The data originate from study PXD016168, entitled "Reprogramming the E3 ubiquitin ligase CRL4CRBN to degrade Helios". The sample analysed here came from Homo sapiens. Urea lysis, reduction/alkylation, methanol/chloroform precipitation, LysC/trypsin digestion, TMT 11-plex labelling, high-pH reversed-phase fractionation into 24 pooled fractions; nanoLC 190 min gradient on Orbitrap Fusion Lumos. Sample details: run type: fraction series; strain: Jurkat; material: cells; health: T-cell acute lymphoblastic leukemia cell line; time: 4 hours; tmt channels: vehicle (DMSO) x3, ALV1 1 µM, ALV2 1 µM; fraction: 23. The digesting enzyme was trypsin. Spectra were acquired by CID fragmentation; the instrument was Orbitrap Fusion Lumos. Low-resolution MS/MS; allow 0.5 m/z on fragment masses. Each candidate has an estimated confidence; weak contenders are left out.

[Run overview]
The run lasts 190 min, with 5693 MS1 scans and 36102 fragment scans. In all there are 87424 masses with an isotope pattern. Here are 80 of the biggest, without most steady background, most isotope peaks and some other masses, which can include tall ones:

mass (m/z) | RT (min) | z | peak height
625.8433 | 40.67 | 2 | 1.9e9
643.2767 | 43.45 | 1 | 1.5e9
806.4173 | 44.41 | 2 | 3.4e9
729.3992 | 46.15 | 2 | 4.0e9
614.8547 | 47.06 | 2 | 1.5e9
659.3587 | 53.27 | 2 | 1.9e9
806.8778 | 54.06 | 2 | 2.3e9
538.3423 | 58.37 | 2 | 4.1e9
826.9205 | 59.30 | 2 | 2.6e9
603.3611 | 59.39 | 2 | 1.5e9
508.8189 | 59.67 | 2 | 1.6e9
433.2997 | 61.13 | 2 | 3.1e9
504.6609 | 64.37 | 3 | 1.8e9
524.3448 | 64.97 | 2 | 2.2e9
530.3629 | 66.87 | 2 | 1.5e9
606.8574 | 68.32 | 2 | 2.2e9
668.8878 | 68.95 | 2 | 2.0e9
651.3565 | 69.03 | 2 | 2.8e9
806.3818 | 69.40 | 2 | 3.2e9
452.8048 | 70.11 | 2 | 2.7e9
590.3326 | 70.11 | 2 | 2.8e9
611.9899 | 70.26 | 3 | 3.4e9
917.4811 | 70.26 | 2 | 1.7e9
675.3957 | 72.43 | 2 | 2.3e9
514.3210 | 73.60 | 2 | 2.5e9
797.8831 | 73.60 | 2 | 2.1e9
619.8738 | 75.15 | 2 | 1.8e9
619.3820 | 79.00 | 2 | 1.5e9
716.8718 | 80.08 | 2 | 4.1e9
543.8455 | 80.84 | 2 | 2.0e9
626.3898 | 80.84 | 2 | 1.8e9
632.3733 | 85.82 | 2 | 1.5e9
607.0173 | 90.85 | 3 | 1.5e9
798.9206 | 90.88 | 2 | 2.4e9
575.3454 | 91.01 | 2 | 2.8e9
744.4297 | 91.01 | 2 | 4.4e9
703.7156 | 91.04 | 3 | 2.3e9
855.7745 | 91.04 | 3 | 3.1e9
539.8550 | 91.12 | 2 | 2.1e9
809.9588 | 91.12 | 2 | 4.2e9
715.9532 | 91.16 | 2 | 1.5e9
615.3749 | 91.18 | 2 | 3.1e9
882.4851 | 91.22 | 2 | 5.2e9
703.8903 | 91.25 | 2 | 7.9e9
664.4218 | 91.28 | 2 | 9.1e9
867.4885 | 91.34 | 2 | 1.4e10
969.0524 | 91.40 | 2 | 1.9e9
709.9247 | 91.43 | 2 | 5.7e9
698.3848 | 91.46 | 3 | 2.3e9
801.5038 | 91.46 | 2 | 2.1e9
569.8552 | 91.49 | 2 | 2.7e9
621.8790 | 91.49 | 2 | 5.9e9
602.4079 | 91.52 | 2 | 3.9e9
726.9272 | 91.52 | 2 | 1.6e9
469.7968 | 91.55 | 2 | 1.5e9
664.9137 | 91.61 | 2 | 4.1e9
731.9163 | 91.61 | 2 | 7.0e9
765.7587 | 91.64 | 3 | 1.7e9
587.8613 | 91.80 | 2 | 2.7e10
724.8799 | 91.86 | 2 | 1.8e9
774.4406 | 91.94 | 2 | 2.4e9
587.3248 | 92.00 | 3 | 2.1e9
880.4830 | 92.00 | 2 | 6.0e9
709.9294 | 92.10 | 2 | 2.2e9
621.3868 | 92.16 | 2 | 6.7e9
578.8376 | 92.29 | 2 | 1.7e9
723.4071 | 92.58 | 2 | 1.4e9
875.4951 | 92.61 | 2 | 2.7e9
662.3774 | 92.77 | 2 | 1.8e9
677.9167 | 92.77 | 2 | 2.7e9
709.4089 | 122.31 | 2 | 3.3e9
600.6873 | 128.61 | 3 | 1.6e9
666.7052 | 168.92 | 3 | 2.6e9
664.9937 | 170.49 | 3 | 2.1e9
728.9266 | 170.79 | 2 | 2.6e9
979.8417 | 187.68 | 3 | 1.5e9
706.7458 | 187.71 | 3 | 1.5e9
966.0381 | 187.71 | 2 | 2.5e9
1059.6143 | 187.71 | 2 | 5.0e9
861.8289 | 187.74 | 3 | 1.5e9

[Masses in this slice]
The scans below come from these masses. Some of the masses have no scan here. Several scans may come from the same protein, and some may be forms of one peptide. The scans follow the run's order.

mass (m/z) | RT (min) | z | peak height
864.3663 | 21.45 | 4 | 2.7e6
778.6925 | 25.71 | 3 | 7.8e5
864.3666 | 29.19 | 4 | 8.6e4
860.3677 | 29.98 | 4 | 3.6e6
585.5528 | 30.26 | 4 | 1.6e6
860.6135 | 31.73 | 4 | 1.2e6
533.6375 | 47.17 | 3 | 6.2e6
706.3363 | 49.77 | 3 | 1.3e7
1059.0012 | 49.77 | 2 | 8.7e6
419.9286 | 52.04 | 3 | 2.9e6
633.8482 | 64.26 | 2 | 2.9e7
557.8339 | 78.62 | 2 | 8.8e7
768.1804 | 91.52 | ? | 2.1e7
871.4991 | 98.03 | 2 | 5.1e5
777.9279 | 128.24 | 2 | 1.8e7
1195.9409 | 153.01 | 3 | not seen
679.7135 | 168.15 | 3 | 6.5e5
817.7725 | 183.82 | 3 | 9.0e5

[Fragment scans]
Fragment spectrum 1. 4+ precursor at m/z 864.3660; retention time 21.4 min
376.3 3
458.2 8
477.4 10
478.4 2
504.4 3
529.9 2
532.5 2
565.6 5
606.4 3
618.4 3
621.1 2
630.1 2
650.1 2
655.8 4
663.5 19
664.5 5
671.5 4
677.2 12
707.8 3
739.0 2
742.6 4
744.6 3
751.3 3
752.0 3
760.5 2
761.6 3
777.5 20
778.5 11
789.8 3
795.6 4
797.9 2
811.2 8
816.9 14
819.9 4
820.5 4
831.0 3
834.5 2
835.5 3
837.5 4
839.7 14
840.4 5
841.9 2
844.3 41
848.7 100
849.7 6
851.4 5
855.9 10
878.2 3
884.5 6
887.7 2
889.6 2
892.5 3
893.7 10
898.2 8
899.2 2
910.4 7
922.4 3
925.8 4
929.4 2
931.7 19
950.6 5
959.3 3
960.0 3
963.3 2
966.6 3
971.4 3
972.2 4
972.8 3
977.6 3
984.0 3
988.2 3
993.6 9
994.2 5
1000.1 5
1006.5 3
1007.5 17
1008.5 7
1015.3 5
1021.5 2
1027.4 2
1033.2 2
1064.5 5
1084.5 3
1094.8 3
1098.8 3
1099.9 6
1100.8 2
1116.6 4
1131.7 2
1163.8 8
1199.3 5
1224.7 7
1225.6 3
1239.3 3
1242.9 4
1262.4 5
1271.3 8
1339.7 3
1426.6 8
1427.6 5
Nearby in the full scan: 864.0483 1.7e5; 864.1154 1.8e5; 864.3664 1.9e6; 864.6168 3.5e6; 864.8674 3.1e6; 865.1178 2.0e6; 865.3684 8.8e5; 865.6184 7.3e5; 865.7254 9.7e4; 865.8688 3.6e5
Match: [+229.1629]-LDC[+57.0215]C[+57.0215]NDGC[+57.0215]SDSM[+15.9949]VGHNEEASGHNGETK[+229.1629] (confidence 0.99)
From: Hamartin (TSC1, Q92574)
Identified fragments: 376.3 y1 | 477.4 y2 | 606.4 y3 | 663.5 y4 | 777.5 y5 | 819.9 y13++ | 848.7 y14++ | 898.2 y15++ | 677.2 y17+++ | 816.9 y21+++ | 618.4 b3 | 892.5 b5 | 1007.5 b6 | 1064.5 b7 | 1426.6 b10 | 1271.3 b21++ | 893.7 b22+++ | 931.7 b23+++ | 993.6 b25+++ | 839.7 y14-H2O++ | 458.2 y6++ or b2 | 478.4 y2 isotope | 664.5 y4 isotope | 1008.5 b6 isotope | 1427.6 b10 isotope

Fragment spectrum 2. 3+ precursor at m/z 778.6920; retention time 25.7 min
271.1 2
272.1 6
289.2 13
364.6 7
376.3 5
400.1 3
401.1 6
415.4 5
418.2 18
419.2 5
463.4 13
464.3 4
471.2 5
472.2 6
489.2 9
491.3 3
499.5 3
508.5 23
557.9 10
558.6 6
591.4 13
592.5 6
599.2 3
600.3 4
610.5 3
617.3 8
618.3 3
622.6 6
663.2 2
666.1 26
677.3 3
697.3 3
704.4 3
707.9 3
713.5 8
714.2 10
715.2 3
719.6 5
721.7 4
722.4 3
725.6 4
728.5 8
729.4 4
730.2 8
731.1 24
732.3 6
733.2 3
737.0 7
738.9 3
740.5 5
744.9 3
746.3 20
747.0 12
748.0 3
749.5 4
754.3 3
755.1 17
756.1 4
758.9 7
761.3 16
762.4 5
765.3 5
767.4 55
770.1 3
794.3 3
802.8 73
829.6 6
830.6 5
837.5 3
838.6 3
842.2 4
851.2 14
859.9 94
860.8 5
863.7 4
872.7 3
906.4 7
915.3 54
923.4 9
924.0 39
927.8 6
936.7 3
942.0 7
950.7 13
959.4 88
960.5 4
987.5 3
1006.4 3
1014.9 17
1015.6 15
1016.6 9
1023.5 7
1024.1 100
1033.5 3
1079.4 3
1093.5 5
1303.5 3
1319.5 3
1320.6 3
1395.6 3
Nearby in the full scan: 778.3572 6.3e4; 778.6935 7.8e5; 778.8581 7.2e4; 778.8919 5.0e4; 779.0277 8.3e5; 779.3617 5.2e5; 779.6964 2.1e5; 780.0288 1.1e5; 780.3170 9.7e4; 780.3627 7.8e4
Match: C[+57.0215]QEAQNGSESEVWTHQSK[+229.1629] (confidence 0.99)
From: Protein SGT1 homolog (SUGT1, Q9Y2Z0)
Identified fragments: 376.3 y1 | 463.4 y2 | 591.4 y3 | 728.5 y4 | 829.6 y5 | 1015.6 y6 | 508.5 y6++ | 557.9 y7++ | 666.1 y9++ | 730.2 y10++ | 802.8 y12++ | 859.9 y13++ | 923.4 y14++ | 959.4 y15++ | 289.2 b2 | 418.2 b3 | 489.2 b4 | 617.3 b5 | 1319.5 b12 | 271.1 b2-H2O | 272.1 b2-NH3 | 400.1 b3-H2O | 401.1 b3-NH3 | 471.2 b4-H2O | 472.2 b4-NH3 | 599.2 b5-H2O | 714.2 b6-NH3 | 419.2 b3 isotope | 464.3 y2 isotope | 592.5 y3 isotope | 618.3 b5 isotope | 715.2 b6-NH3 isotope | 729.4 y4 isotope | 1016.6 y6 isotope

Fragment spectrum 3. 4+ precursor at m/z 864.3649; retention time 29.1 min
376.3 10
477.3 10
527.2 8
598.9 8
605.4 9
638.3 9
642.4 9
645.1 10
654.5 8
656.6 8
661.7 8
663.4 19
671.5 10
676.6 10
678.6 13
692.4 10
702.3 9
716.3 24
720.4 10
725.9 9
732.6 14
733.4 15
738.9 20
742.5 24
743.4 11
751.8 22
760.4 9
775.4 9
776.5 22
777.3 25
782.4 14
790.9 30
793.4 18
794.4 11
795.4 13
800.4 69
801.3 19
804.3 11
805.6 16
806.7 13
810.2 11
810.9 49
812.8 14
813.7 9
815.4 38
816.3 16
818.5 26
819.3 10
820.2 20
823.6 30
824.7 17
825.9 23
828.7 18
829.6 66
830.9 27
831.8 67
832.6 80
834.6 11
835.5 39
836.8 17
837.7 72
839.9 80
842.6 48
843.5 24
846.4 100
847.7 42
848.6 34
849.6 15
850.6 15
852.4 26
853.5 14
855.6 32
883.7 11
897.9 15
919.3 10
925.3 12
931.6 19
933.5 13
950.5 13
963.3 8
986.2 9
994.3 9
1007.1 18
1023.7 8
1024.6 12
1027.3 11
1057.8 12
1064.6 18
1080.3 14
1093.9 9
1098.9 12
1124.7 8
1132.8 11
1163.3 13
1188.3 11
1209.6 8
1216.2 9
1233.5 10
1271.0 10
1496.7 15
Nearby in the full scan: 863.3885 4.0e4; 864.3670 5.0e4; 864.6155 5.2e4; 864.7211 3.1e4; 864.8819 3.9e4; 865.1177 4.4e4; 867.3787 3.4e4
The same precursor as scan 1, but 8 min later. Shared peaks include that scan's b21++, y1, y2, y4, y5, y13++ and y15++.
Match: [+229.1629]-LDC[+57.0215]C[+57.0215]NDGC[+57.0215]SDSM[+15.9949]VGHNEEASGHNGETK[+229.1629] (confidence 0.99)
From: Hamartin (TSC1, Q92574)
Identified fragments: 376.3 y1 | 477.3 y2 | 663.4 y4 | 777.3 y5 | 820.2 y13++ | 897.9 y15++ | 1098.9 b17++ | 1271.0 b21++ | 760.4 b4-H2O or y5-NH3

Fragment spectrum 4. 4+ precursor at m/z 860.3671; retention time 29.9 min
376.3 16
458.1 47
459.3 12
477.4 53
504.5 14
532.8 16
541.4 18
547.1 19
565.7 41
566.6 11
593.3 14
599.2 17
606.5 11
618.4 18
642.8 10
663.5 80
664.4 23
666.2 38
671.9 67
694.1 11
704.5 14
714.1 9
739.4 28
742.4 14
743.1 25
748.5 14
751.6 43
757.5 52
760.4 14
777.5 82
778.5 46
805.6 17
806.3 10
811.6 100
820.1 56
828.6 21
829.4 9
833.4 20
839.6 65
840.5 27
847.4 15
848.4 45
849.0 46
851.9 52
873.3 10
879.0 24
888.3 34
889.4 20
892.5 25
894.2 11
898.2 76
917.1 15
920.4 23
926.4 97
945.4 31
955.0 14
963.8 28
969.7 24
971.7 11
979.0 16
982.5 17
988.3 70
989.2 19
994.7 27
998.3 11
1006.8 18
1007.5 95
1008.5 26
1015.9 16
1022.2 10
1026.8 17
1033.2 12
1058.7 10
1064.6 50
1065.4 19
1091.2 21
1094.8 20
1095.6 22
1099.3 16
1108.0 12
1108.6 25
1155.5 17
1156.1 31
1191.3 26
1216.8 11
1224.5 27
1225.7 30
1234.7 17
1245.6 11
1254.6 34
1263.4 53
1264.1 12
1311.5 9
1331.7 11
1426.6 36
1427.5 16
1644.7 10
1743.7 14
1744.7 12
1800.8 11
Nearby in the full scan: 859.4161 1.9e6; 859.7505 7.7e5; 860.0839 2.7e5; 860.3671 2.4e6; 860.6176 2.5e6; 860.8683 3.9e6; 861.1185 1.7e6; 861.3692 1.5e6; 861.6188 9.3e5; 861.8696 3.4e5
Relative to scan 3, the neutral mass is about 15.99 Da lighter. The peaks in common include that scan's y1, y2, y4, y5, y13++ and y15++. Shifted by that mass, divided by the ion's charge: scan 3's b17++ to 1091.2, b21++ to 1263.4.
Match: [+229.1629]-LDC[+57.0215]C[+57.0215]NDGC[+57.0215]SDSMVGHNEEASGHNGETK[+229.1629] (confidence 0.99)
From: Hamartin (TSC1, Q92574)
Identified fragments: 376.3 y1 | 477.4 y2 | 606.5 y3 | 663.5 y4 | 777.5 y5 | 971.7 y7 | 1058.7 y8 | 751.6 y12++ | 820.1 y13++ | 848.4 y14++ | 898.2 y15++ | 963.8 y16++ | 671.9 y17+++ | 1108.0 y19++ | 1216.8 y21++ | 618.4 b3 | 892.5 b5 | 1007.5 b6 | 1224.5 b8 | 1311.5 b9 | 1426.6 b10 | 757.5 b11++ | 1644.7 b12 | 1743.7 b13 | 1800.8 b14 | 969.7 b15++ | 1091.2 b17++ | 1155.5 b18++ | 1191.3 b19++ | 1234.7 b20++ | 1263.4 b21++ | 1331.7 b22++ | 926.4 b23+++ | 945.4 b24+++ | 988.3 b25+++ | 1225.7 b20-H2O++ | 760.4 b4-H2O or y5-NH3 | 1026.8 b16++ or y26-H2O+++ | 1064.6 y18++ or b7 | 664.4 y4 isotope | 1008.5 b6 isotope | 1427.5 b10 isotope | 1744.7 b13 isotope

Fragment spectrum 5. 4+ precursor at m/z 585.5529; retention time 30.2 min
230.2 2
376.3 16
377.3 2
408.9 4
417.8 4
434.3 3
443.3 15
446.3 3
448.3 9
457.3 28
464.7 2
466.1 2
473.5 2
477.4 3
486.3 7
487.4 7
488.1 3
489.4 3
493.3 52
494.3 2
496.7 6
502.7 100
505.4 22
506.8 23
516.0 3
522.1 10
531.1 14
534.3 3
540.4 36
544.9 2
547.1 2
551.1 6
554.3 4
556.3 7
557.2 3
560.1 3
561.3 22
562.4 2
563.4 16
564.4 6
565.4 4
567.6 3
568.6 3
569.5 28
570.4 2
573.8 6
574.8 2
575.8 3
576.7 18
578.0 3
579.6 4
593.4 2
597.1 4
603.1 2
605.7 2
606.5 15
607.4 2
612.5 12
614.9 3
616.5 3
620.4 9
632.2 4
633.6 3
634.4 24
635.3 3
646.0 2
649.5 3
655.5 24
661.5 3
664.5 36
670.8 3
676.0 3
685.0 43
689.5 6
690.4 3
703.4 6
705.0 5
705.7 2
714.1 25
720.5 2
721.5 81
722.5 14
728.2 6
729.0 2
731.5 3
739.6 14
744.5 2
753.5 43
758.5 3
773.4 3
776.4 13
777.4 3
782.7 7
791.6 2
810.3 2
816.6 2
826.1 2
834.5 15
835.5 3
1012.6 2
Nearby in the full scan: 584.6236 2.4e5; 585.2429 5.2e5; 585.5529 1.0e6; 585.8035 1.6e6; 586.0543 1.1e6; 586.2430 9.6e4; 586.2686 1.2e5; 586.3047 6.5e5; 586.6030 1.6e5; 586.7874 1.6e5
Match: [+229.1629]-SEDQSHVVQEHLSEEK[+229.1629] (confidence 0.99)
From: Zinc finger protein 518A (ZNF518A, Q6AHZ1)
Identified fragments: 376.3 y1 | 505.4 y2 | 634.4 y3 | 721.5 y4 | 834.5 y5 | 614.9 y8++ | 664.5 y9++ | 443.3 y9+++ | 714.1 y10++ | 522.1 y11+++ | 826.1 y12++ | 446.3 b2 | 561.3 b3 | 689.5 b4 | 776.4 b5 | 457.3 b6++ | 506.8 b7++ | 620.4 b9++ | 685.0 b10++ | 753.5 b11++ | 502.7 b11+++ | 540.4 b12+++ | 569.5 b13+++ | 487.4 y2-H2O | 616.5 y3-H2O | 703.4 y4-H2O | 758.5 b5-H2O | 655.5 y9-H2O++ or b15+++ | 377.3 y1 isotope | 562.4 b3 isotope | 635.3 y3 isotope | 690.4 b4 isotope | 722.5 y4 isotope | 777.4 b5 isotope | 835.5 y5 isotope

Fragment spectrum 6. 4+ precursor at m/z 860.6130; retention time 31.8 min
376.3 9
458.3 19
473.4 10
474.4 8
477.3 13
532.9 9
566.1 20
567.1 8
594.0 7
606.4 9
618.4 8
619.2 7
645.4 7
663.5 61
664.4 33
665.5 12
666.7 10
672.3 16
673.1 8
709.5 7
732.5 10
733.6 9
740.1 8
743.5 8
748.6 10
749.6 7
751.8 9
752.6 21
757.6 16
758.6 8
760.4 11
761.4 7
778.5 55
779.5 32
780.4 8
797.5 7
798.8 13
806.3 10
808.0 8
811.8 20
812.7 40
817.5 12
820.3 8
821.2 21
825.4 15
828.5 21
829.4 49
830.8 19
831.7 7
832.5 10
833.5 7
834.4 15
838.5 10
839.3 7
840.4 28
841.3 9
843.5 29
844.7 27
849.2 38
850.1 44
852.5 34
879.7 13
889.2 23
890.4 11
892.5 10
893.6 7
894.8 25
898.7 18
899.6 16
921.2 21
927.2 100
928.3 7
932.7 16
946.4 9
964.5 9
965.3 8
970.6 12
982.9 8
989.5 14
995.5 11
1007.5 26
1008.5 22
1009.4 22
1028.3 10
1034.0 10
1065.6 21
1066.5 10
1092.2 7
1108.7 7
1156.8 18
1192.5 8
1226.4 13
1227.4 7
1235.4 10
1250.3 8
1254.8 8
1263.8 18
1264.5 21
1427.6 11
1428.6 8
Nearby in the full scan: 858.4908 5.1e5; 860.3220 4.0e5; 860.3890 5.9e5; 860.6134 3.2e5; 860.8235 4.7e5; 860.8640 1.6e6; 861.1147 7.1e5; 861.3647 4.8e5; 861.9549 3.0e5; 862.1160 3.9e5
Relative to scan 4, this peptide measures about 0.98 Da heavier. The peaks in common include scan 4's b3, b5, y1, y2, y3, y4 and y17+++.
Match: [+229.1629]-LDC[+57.0215]C[+57.0215]NDGC[+57.0215]SDSMVGHNEEASGHN[+0.9840]GETK[+229.1629] (confidence 0.98)
From: Hamartin (TSC1, Q92574)
Identified fragments: 376.3 y1 | 477.3 y2 | 606.4 y3 | 663.5 y4 | 778.5 y5 | 849.2 y14++ | 898.7 y15++ | 672.3 y17+++ | 1108.7 y19++ | 850.1 y22+++ | 458.3 b2 | 618.4 b3 | 892.5 b5 | 645.4 y4-H2O | 760.4 b4-H2O or y5-H2O | 1007.5 b6 or y17++ | 664.4 y4 isotope | 779.5 y5 isotope | 893.6 b5 isotope

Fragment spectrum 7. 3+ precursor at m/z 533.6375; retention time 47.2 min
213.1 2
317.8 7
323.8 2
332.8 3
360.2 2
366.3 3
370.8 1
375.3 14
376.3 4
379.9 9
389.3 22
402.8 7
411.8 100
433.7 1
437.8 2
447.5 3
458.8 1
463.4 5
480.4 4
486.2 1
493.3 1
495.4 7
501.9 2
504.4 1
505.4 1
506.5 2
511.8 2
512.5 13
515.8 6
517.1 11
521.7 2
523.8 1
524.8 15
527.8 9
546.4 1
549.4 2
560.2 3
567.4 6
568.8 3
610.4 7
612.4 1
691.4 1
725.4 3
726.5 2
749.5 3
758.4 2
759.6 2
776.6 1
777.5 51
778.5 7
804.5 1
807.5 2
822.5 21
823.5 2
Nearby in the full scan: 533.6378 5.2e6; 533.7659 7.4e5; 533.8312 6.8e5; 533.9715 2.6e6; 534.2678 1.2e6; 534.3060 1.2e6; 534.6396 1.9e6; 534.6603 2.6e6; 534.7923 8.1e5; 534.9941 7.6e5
Match: [+229.1629]-IHSPIPDM[+15.9949]SK[+229.1629] (confidence 0.99)
From: Zinc finger CCHC domain-containing protein 8 (ZCCHC8, Q6NZY4)
Identified fragments: 463.4 y2 | 610.4 y3 | 725.4 y4 | 822.5 y5 | 411.8 y5++ | 517.1 y7++ | 480.4 b2 | 567.4 b3 | 332.8 b4++ | 777.5 b5 | 389.3 b5++ | 495.4 b7++ | 568.8 b8++ | 527.8 p-H2O+++ | 778.5 b5 isotope | 823.5 y5 isotope

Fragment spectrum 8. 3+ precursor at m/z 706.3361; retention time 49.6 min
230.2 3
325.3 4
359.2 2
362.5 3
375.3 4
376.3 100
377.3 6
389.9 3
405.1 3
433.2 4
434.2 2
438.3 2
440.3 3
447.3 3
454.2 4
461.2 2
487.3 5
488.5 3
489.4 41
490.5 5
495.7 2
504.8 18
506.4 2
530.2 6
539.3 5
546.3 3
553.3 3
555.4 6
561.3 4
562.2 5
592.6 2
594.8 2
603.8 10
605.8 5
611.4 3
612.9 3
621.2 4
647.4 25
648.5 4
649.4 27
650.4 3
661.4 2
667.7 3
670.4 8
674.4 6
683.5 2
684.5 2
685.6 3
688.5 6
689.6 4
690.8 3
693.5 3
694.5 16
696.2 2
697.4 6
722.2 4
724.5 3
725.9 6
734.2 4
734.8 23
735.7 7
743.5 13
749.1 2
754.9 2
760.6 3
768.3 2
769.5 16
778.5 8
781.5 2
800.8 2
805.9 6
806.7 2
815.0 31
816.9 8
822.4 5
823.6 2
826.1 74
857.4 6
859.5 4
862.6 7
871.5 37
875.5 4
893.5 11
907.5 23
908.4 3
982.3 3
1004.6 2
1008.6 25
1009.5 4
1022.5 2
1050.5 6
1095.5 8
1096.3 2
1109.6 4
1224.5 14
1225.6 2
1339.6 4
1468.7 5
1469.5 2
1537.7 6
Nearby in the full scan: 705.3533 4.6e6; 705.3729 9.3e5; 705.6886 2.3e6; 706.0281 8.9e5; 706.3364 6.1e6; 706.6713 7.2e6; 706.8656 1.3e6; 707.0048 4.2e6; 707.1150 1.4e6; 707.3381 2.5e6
Match: [+229.1629]-EQC[+57.0215]PYTSEDEC[+57.0215]IK[+229.1629] (confidence 0.99)
From: Protein mono-ADP-ribosyltransferase PARP14 (PARP14, Q460N5)
Identified fragments: 376.3 y1 | 489.4 y2 | 649.4 y3 | 325.3 y3++ | 778.5 y4 | 893.5 y5 | 447.3 y5++ | 1022.5 y6 | 1109.6 y7 | 555.4 y7++ | 605.8 y8++ | 359.2 b1 | 487.3 b2 | 647.4 b3 | 907.5 b5 | 1008.6 b6 | 504.8 b6++ | 1095.5 b7 | 1224.5 b8 | 612.9 b8++ | 1339.6 b9 | 670.4 b9++ | 1468.7 b10 | 734.8 b10++ | 815.0 b11++ | 871.5 b12++ | 875.5 y5-H2O | 603.8 b8-H2O++ | 377.3 y1 isotope | 490.5 y2 isotope | 648.5 b3 isotope | 650.4 y3 isotope | 908.4 b5 isotope | 1009.5 b6 isotope | 1225.6 b8 isotope | 1469.5 b10 isotope

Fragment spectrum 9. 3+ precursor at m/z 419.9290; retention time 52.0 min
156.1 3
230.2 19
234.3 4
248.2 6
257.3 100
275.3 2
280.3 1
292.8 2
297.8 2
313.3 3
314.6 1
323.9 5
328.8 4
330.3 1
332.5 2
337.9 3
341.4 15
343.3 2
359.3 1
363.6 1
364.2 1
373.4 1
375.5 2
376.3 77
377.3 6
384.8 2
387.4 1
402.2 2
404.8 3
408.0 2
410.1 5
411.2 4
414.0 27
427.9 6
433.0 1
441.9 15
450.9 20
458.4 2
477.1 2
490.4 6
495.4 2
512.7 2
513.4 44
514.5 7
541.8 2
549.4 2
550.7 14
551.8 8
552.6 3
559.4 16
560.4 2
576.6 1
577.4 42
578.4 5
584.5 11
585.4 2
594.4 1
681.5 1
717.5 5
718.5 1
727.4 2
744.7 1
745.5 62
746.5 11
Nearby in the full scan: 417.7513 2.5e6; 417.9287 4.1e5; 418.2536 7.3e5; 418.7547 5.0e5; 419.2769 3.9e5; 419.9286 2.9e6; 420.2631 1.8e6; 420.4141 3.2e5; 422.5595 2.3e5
Match: [+229.1629]-LFSPAHK[+229.1629] (confidence 0.99)
From: Endonuclease 8-like 3 (NEIL3, Q8TAT5)
Identified fragments: 376.3 y1 | 513.4 y2 | 584.5 y3 | 292.8 y3++ | 341.4 y4++ | 384.8 y5++ | 458.4 y6++ | 343.3 b1 | 490.4 b2 | 577.4 b3 | 337.9 b4++ | 745.5 b5 | 441.9 b6++ | 559.4 b3-H2O | 257.3 y2++ or y5+++ | 414.0 p-H2O+++ | 377.3 y1 isotope | 514.5 y2 isotope | 560.4 b3-H2O isotope | 578.4 b3 isotope | 585.4 y3 isotope | 746.5 b5 isotope

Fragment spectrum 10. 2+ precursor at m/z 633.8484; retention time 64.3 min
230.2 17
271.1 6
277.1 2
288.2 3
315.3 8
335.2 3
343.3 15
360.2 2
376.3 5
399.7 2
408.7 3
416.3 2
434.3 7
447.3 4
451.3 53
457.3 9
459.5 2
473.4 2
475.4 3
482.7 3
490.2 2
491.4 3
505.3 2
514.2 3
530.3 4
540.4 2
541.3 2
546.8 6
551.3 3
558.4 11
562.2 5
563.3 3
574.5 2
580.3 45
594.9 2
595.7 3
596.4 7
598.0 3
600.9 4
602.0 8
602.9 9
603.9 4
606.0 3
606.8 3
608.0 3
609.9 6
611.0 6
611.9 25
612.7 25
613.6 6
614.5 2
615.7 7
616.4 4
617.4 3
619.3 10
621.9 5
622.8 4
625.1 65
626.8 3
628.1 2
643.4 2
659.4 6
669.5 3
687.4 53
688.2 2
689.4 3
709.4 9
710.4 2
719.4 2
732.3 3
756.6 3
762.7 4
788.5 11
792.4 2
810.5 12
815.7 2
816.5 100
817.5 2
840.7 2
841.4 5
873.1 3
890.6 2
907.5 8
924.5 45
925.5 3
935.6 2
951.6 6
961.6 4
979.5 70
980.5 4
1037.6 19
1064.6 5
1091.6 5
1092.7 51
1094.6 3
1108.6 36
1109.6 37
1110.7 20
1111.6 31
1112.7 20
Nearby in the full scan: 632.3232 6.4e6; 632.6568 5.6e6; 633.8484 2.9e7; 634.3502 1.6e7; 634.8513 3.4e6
Match: [+229.1629]-LNTEEYLR (confidence 0.99)
From: Kinetochore-associated protein 1 (KNTC1, P50748)
Identified fragments: 288.2 y2 | 451.3 y3 | 580.3 y4 | 709.4 y5 | 810.5 y6 | 924.5 y7 | 343.3 b1 | 457.3 b2 | 558.4 b3 | 687.4 b4 | 816.5 b5 | 979.5 b6 | 1092.7 b7 | 434.3 y3-NH3 | 792.4 y6-H2O | 907.5 y7-NH3 | 540.4 b3-H2O | 669.5 b4-H2O | 961.6 b6-H2O | 315.3 a1 | 530.3 a3 | 788.5 a5 | 625.1 p-H2O++ | 710.4 y5 isotope | 817.5 b5 isotope | 925.5 y7 isotope | 980.5 b6 isotope

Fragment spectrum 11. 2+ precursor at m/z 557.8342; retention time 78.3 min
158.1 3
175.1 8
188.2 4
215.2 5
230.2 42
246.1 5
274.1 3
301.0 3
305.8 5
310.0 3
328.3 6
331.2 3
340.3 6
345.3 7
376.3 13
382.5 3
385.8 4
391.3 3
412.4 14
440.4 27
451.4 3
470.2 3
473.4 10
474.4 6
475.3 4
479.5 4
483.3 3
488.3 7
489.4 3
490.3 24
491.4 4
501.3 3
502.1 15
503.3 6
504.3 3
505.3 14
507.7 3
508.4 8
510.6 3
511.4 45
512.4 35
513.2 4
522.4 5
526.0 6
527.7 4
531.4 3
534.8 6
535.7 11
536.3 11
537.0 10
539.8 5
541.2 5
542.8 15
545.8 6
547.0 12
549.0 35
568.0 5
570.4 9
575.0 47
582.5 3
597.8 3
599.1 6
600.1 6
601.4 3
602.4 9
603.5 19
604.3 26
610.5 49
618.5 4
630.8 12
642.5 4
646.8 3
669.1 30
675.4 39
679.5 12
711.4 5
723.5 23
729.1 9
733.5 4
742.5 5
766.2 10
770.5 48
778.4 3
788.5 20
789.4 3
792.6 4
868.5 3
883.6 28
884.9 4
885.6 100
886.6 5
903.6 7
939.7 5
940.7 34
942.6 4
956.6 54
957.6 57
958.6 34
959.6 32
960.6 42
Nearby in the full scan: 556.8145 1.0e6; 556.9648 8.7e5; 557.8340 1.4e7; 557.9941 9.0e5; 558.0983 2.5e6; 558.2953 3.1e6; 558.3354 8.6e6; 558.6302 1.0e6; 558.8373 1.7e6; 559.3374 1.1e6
Match: [+229.1629]-PLAVC[+57.0215]LGR (confidence 0.99)
From: Threonylcarbamoyl-AMP synthase (YRDC, Q86U90)
Identified fragments: 175.1 y1 | 345.3 y3 | 505.3 y4 | 604.3 y5 | 675.4 y6 | 788.5 y7 | 440.4 b2 | 511.4 b3 | 610.5 b4 | 770.5 b5 | 883.6 b6 | 940.7 b7 | 215.2 y2-NH3 | 328.3 y3-NH3 | 488.3 y4-NH3 | 412.4 a2 | 483.3 a3 | 582.5 a4 | 742.5 a5 | 549.0 p-H2O++ | 489.4 y4-NH3 isotope | 789.4 y7 isotope

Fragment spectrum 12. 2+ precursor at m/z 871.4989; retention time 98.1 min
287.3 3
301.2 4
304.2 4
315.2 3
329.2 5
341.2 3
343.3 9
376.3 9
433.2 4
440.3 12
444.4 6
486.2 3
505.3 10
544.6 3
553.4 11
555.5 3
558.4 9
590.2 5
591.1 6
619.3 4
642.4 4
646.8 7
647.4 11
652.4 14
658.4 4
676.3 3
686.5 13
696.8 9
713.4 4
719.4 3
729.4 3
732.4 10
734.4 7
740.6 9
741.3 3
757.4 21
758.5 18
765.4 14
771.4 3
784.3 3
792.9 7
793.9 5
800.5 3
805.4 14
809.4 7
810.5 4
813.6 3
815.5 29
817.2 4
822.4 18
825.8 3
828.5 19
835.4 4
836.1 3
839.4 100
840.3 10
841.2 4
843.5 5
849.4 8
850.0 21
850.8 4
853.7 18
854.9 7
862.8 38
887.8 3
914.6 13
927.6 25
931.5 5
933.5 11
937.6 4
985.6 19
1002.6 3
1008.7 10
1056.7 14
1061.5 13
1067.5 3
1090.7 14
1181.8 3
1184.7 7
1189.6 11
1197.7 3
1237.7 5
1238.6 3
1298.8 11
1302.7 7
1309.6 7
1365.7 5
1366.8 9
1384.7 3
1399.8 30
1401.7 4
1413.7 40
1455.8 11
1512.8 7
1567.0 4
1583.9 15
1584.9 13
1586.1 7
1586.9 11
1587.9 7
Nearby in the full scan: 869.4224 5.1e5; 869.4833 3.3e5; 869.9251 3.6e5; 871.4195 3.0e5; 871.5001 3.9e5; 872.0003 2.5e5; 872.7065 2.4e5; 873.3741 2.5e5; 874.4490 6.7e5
Match: [+229.1629]-ITNQAAVYFEK[+229.1629] (confidence 0.99)
From: Stress-induced-phosphoprotein 1 (STIP1, P31948)
Identified fragments: 376.3 y1 | 505.3 y2 | 652.4 y3 | 815.5 y4 | 914.6 y5 | 985.6 y6 | 1056.7 y7 | 1184.7 y8 | 1298.8 y9 | 1399.8 y10 | 343.3 b1 | 444.4 b2 | 558.4 b3 | 686.5 b4 | 757.4 b5 | 828.5 b6 | 927.6 b7 | 1090.7 b8 | 1237.7 b9 | 1366.8 b10 | 740.6 b5-NH3 | 315.2 a1 | 658.4 a4 | 800.5 a6 | 862.8 p-H2O++ | 1238.6 b9 isotope

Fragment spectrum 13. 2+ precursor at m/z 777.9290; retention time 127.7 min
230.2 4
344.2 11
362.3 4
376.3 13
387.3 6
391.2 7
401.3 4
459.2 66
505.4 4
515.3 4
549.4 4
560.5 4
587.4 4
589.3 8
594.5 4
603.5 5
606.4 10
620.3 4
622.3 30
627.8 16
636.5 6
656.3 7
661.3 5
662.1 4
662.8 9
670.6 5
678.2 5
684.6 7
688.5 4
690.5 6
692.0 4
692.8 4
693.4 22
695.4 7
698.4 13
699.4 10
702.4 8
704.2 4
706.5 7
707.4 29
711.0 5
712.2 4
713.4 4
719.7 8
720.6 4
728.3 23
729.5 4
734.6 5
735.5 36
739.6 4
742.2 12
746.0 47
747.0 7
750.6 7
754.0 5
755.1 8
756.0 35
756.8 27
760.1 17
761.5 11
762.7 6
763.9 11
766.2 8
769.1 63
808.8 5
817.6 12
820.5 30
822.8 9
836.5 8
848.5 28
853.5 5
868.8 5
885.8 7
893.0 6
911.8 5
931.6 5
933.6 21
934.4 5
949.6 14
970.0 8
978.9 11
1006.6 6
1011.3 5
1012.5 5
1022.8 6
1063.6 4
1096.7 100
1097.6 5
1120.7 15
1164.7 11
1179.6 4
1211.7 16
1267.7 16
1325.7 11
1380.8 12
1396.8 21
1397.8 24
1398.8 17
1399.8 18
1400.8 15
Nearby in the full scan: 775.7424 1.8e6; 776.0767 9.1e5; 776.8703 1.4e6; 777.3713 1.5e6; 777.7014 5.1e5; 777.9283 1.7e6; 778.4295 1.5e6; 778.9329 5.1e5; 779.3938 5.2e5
Match: [+229.1629]-NDYIITGGGFLR (confidence 0.99)
From: Protein mono-ADP-ribosyltransferase PARP14 (PARP14, Q460N5)
Identified fragments: 549.4 y5 | 606.4 y6 | 707.4 y7 | 820.5 y8 | 933.6 y9 | 1096.7 y10 | 1211.7 y11 | 344.2 b1 | 459.2 b2 | 622.3 b3 | 735.5 b4 | 848.5 b5 | 949.6 b6 | 1006.6 b7 | 1063.6 b8 | 1120.7 b9 | 1267.7 b10 | 1380.8 b11 | 589.3 y6-NH3 | 690.5 y7-NH3 | 931.6 b6-H2O | 594.5 a3 | 769.1 p-H2O++ | 934.4 y9 isotope | 1097.6 y10 isotope

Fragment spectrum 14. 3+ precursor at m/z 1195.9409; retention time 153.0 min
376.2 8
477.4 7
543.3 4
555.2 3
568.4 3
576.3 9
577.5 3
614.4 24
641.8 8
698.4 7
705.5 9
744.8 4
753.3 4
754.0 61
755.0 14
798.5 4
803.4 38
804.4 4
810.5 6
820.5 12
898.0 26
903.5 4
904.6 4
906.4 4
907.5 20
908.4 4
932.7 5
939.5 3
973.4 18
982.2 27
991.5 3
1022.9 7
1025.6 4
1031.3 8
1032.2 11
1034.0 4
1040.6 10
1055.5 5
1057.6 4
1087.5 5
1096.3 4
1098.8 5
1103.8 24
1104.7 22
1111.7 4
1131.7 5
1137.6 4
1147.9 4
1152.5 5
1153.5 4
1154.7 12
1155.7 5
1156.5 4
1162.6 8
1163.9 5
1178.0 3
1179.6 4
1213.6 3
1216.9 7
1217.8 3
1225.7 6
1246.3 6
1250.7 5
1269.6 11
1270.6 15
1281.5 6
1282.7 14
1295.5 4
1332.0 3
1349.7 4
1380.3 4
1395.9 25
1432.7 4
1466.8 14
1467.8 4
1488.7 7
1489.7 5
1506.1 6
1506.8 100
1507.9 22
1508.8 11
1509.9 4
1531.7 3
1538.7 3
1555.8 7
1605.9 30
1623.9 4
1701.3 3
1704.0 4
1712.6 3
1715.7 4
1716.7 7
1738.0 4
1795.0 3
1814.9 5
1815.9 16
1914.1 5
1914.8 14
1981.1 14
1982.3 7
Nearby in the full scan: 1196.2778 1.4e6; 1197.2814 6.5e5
Match: [+229.1629]-AELAPVNTEGALLDNGSVVPNC[+57.0215]DISN[+0.9840]GGSQK[+229.1629] (confidence 0.95)
From: Zinc finger CCHC domain-containing protein 8 (ZCCHC8, Q6NZY4)
Identified fragments: 820.5 y6 | 907.5 y7 | 568.4 y9++ | 1506.8 y12 | 754.0 y12++ | 1096.3 y19++ | 1152.5 y20++ | 1216.9 y22++ | 543.3 b3 | 614.4 b4 | 810.5 b6 | 1025.6 b8 | 1154.7 b9 | 1282.7 b11 | 1395.9 b12 | 1623.9 b14 | 1738.0 b15 | 1795.0 b16 | 898.0 b16++ | 1981.1 b18 | 1040.6 b19++ | 705.5 y5 or y11++ | 803.4 y13++ or y6-NH3 | 973.4 y17-H2O++ or y17-NH3++ | 982.2 y17++ or b18-H2O++ | 1605.9 y13 or b30++ | 908.4 y7 isotope | 1155.7 b9 isotope | 1507.9 y12 isotope | 1982.3 b18 isotope

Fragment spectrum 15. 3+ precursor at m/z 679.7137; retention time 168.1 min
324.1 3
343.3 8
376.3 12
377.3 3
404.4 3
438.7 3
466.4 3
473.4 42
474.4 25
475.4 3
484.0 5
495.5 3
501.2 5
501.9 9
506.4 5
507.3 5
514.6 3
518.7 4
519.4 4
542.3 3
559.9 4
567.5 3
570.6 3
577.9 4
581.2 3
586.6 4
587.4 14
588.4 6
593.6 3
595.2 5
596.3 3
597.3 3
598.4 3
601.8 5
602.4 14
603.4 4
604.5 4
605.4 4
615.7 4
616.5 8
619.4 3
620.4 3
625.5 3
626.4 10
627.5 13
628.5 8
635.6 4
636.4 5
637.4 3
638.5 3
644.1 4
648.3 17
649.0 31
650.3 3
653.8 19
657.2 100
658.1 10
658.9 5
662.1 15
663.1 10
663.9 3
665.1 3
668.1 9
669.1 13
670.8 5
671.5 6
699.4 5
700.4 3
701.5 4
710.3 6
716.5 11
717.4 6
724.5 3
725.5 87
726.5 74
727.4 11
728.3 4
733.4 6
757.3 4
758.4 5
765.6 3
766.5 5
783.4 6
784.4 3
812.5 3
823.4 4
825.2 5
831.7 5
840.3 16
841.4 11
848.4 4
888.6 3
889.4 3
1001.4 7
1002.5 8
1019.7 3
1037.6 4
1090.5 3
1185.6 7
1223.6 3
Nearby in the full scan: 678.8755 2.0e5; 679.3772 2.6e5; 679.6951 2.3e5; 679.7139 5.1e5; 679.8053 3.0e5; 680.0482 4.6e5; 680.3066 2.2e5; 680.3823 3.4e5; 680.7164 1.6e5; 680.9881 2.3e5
Match: [+229.1629]-IPWVPPEC[+57.0215]IENPK[+229.1629] (confidence 0.99)
From: Tyrosine-protein kinase JAK2 (JAK2, O60674)
Identified fragments: 376.3 y1 | 473.4 y2 | 587.4 y3 | 716.5 y4 | 657.2 y9++ | 343.3 b1 | 626.4 b3 | 725.5 b4 | 377.3 y1 isotope | 588.4 y3 isotope | 717.4 y4 isotope

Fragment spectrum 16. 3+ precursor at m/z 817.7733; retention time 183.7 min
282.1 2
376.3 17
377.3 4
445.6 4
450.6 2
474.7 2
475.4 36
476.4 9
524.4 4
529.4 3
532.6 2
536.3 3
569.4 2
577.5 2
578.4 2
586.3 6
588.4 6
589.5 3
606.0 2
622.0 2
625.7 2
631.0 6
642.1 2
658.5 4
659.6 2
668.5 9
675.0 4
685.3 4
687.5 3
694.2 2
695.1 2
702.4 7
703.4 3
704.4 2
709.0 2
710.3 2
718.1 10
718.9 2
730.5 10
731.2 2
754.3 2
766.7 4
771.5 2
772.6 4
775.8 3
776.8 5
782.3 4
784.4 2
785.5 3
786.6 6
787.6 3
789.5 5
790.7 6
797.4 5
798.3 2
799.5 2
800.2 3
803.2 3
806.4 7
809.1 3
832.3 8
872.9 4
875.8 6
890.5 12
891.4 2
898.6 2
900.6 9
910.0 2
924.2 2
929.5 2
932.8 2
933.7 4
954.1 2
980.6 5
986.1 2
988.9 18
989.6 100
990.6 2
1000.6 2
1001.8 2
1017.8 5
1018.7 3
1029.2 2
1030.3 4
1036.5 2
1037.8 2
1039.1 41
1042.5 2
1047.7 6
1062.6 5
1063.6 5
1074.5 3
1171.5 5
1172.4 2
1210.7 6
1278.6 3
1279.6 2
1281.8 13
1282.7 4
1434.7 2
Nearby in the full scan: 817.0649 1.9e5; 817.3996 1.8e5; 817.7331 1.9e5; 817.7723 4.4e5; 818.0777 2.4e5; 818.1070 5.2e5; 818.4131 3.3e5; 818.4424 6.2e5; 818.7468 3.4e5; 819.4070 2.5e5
Match: [+229.1629]-EAVEQFESQ[+0.9840]GVDLSNIVK[+229.1629] (confidence 0.70) / [+229.1629]-EAVEQ[+0.9840]FESQGVDLSNIVK[+229.1629] (confidence 0.20)
From: Armadillo repeat-containing protein 6 (ARMC6, Q6NXE6)
Identified fragments, assuming the first: 376.3 y1 | 475.4 y2 | 588.4 y3 | 702.4 y4 | 789.5 y5 | 1017.8 y7 | 529.4 b3 | 658.5 b4 | 786.6 b5 | 1062.6 b7 | 1278.6 b9 | 668.5 b10++ | 1434.7 b11 | 718.1 b11++ | 832.3 b13++ | 988.9 b16++ | 377.3 y1 isotope | 476.4 y2 isotope | 659.6 b4 isotope | 703.4 y4 isotope | 787.6 b5 isotope | 1018.7 y7 isotope | 1279.6 b9 isotope

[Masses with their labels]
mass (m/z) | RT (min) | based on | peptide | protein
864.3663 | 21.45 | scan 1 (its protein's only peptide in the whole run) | [+229.1629]-LDC[+57.0215]C[+57.0215]NDGC[+57.0215]SDSM[+15.9949]VGHNEEASGHNGETK[+229.1629] | TSC1 (rests on one peptide)
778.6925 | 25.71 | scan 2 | C[+57.0215]QEAQNGSESEVWTHQSK[+229.1629] | SUGT1
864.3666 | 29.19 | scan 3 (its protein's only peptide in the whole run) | [+229.1629]-LDC[+57.0215]C[+57.0215]NDGC[+57.0215]SDSM[+15.9949]VGHNEEASGHNGETK[+229.1629] | TSC1 (rests on one peptide)
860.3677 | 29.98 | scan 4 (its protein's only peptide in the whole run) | [+229.1629]-LDC[+57.0215]C[+57.0215]NDGC[+57.0215]SDSMVGHNEEASGHNGETK[+229.1629] | TSC1 (rests on one peptide)
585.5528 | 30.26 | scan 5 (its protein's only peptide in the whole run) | [+229.1629]-SEDQSHVVQEHLSEEK[+229.1629] | ZNF518A (rests on one peptide)
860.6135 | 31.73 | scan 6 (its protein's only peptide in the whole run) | [+229.1629]-LDC[+57.0215]C[+57.0215]NDGC[+57.0215]SDSMVGHNEEASGHN[+0.9840]GETK[+229.1629] | TSC1 (rests on one peptide)
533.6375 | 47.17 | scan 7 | [+229.1629]-IHSPIPDM[+15.9949]SK[+229.1629] | ZCCHC8
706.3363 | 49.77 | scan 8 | [+229.1629]-EQC[+57.0215]PYTSEDEC[+57.0215]IK[+229.1629] | PARP14
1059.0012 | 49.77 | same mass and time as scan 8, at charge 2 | [+229.1629]-EQC[+57.0215]PYTSEDEC[+57.0215]IK[+229.1629] | PARP14
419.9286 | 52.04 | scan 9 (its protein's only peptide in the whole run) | [+229.1629]-LFSPAHK[+229.1629] | NEIL3 (rests on one peptide)
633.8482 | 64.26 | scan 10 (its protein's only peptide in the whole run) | [+229.1629]-LNTEEYLR | KNTC1 (rests on one peptide)
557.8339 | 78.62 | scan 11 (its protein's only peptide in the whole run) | [+229.1629]-PLAVC[+57.0215]LGR | YRDC (rests on one peptide)
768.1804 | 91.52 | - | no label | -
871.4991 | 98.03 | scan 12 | [+229.1629]-ITNQAAVYFEK[+229.1629] | STIP1
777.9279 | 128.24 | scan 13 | [+229.1629]-NDYIITGGGFLR | PARP14
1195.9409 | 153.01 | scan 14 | [+229.1629]-AELAPVNTEGALLDNGSVVPNC[+57.0215]DISN[+0.9840]GGSQK[+229.1629] | ZCCHC8
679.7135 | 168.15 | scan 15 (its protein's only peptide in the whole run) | [+229.1629]-IPWVPPEC[+57.0215]IENPK[+229.1629] | JAK2 (rests on one peptide)
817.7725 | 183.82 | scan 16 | [+229.1629]-EAVEQFESQ[+0.9840]GVDLSNIVK[+229.1629] (site uncertain) | ARMC6

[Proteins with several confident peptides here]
- Scans 7 and 14: 2 peptides of Zinc finger CCHC domain-containing protein 8 (ZCCHC8, Q6NZY4). These scans cover residues 612-642 and 656-665 of its 707 residues.
- Scans 8 and 13: 2 peptides of Protein mono-ADP-ribosyltransferase PARP14 (PARP14, Q460N5). These scans cover residues 1283-1294 and 1453-1465 of its 1801 residues.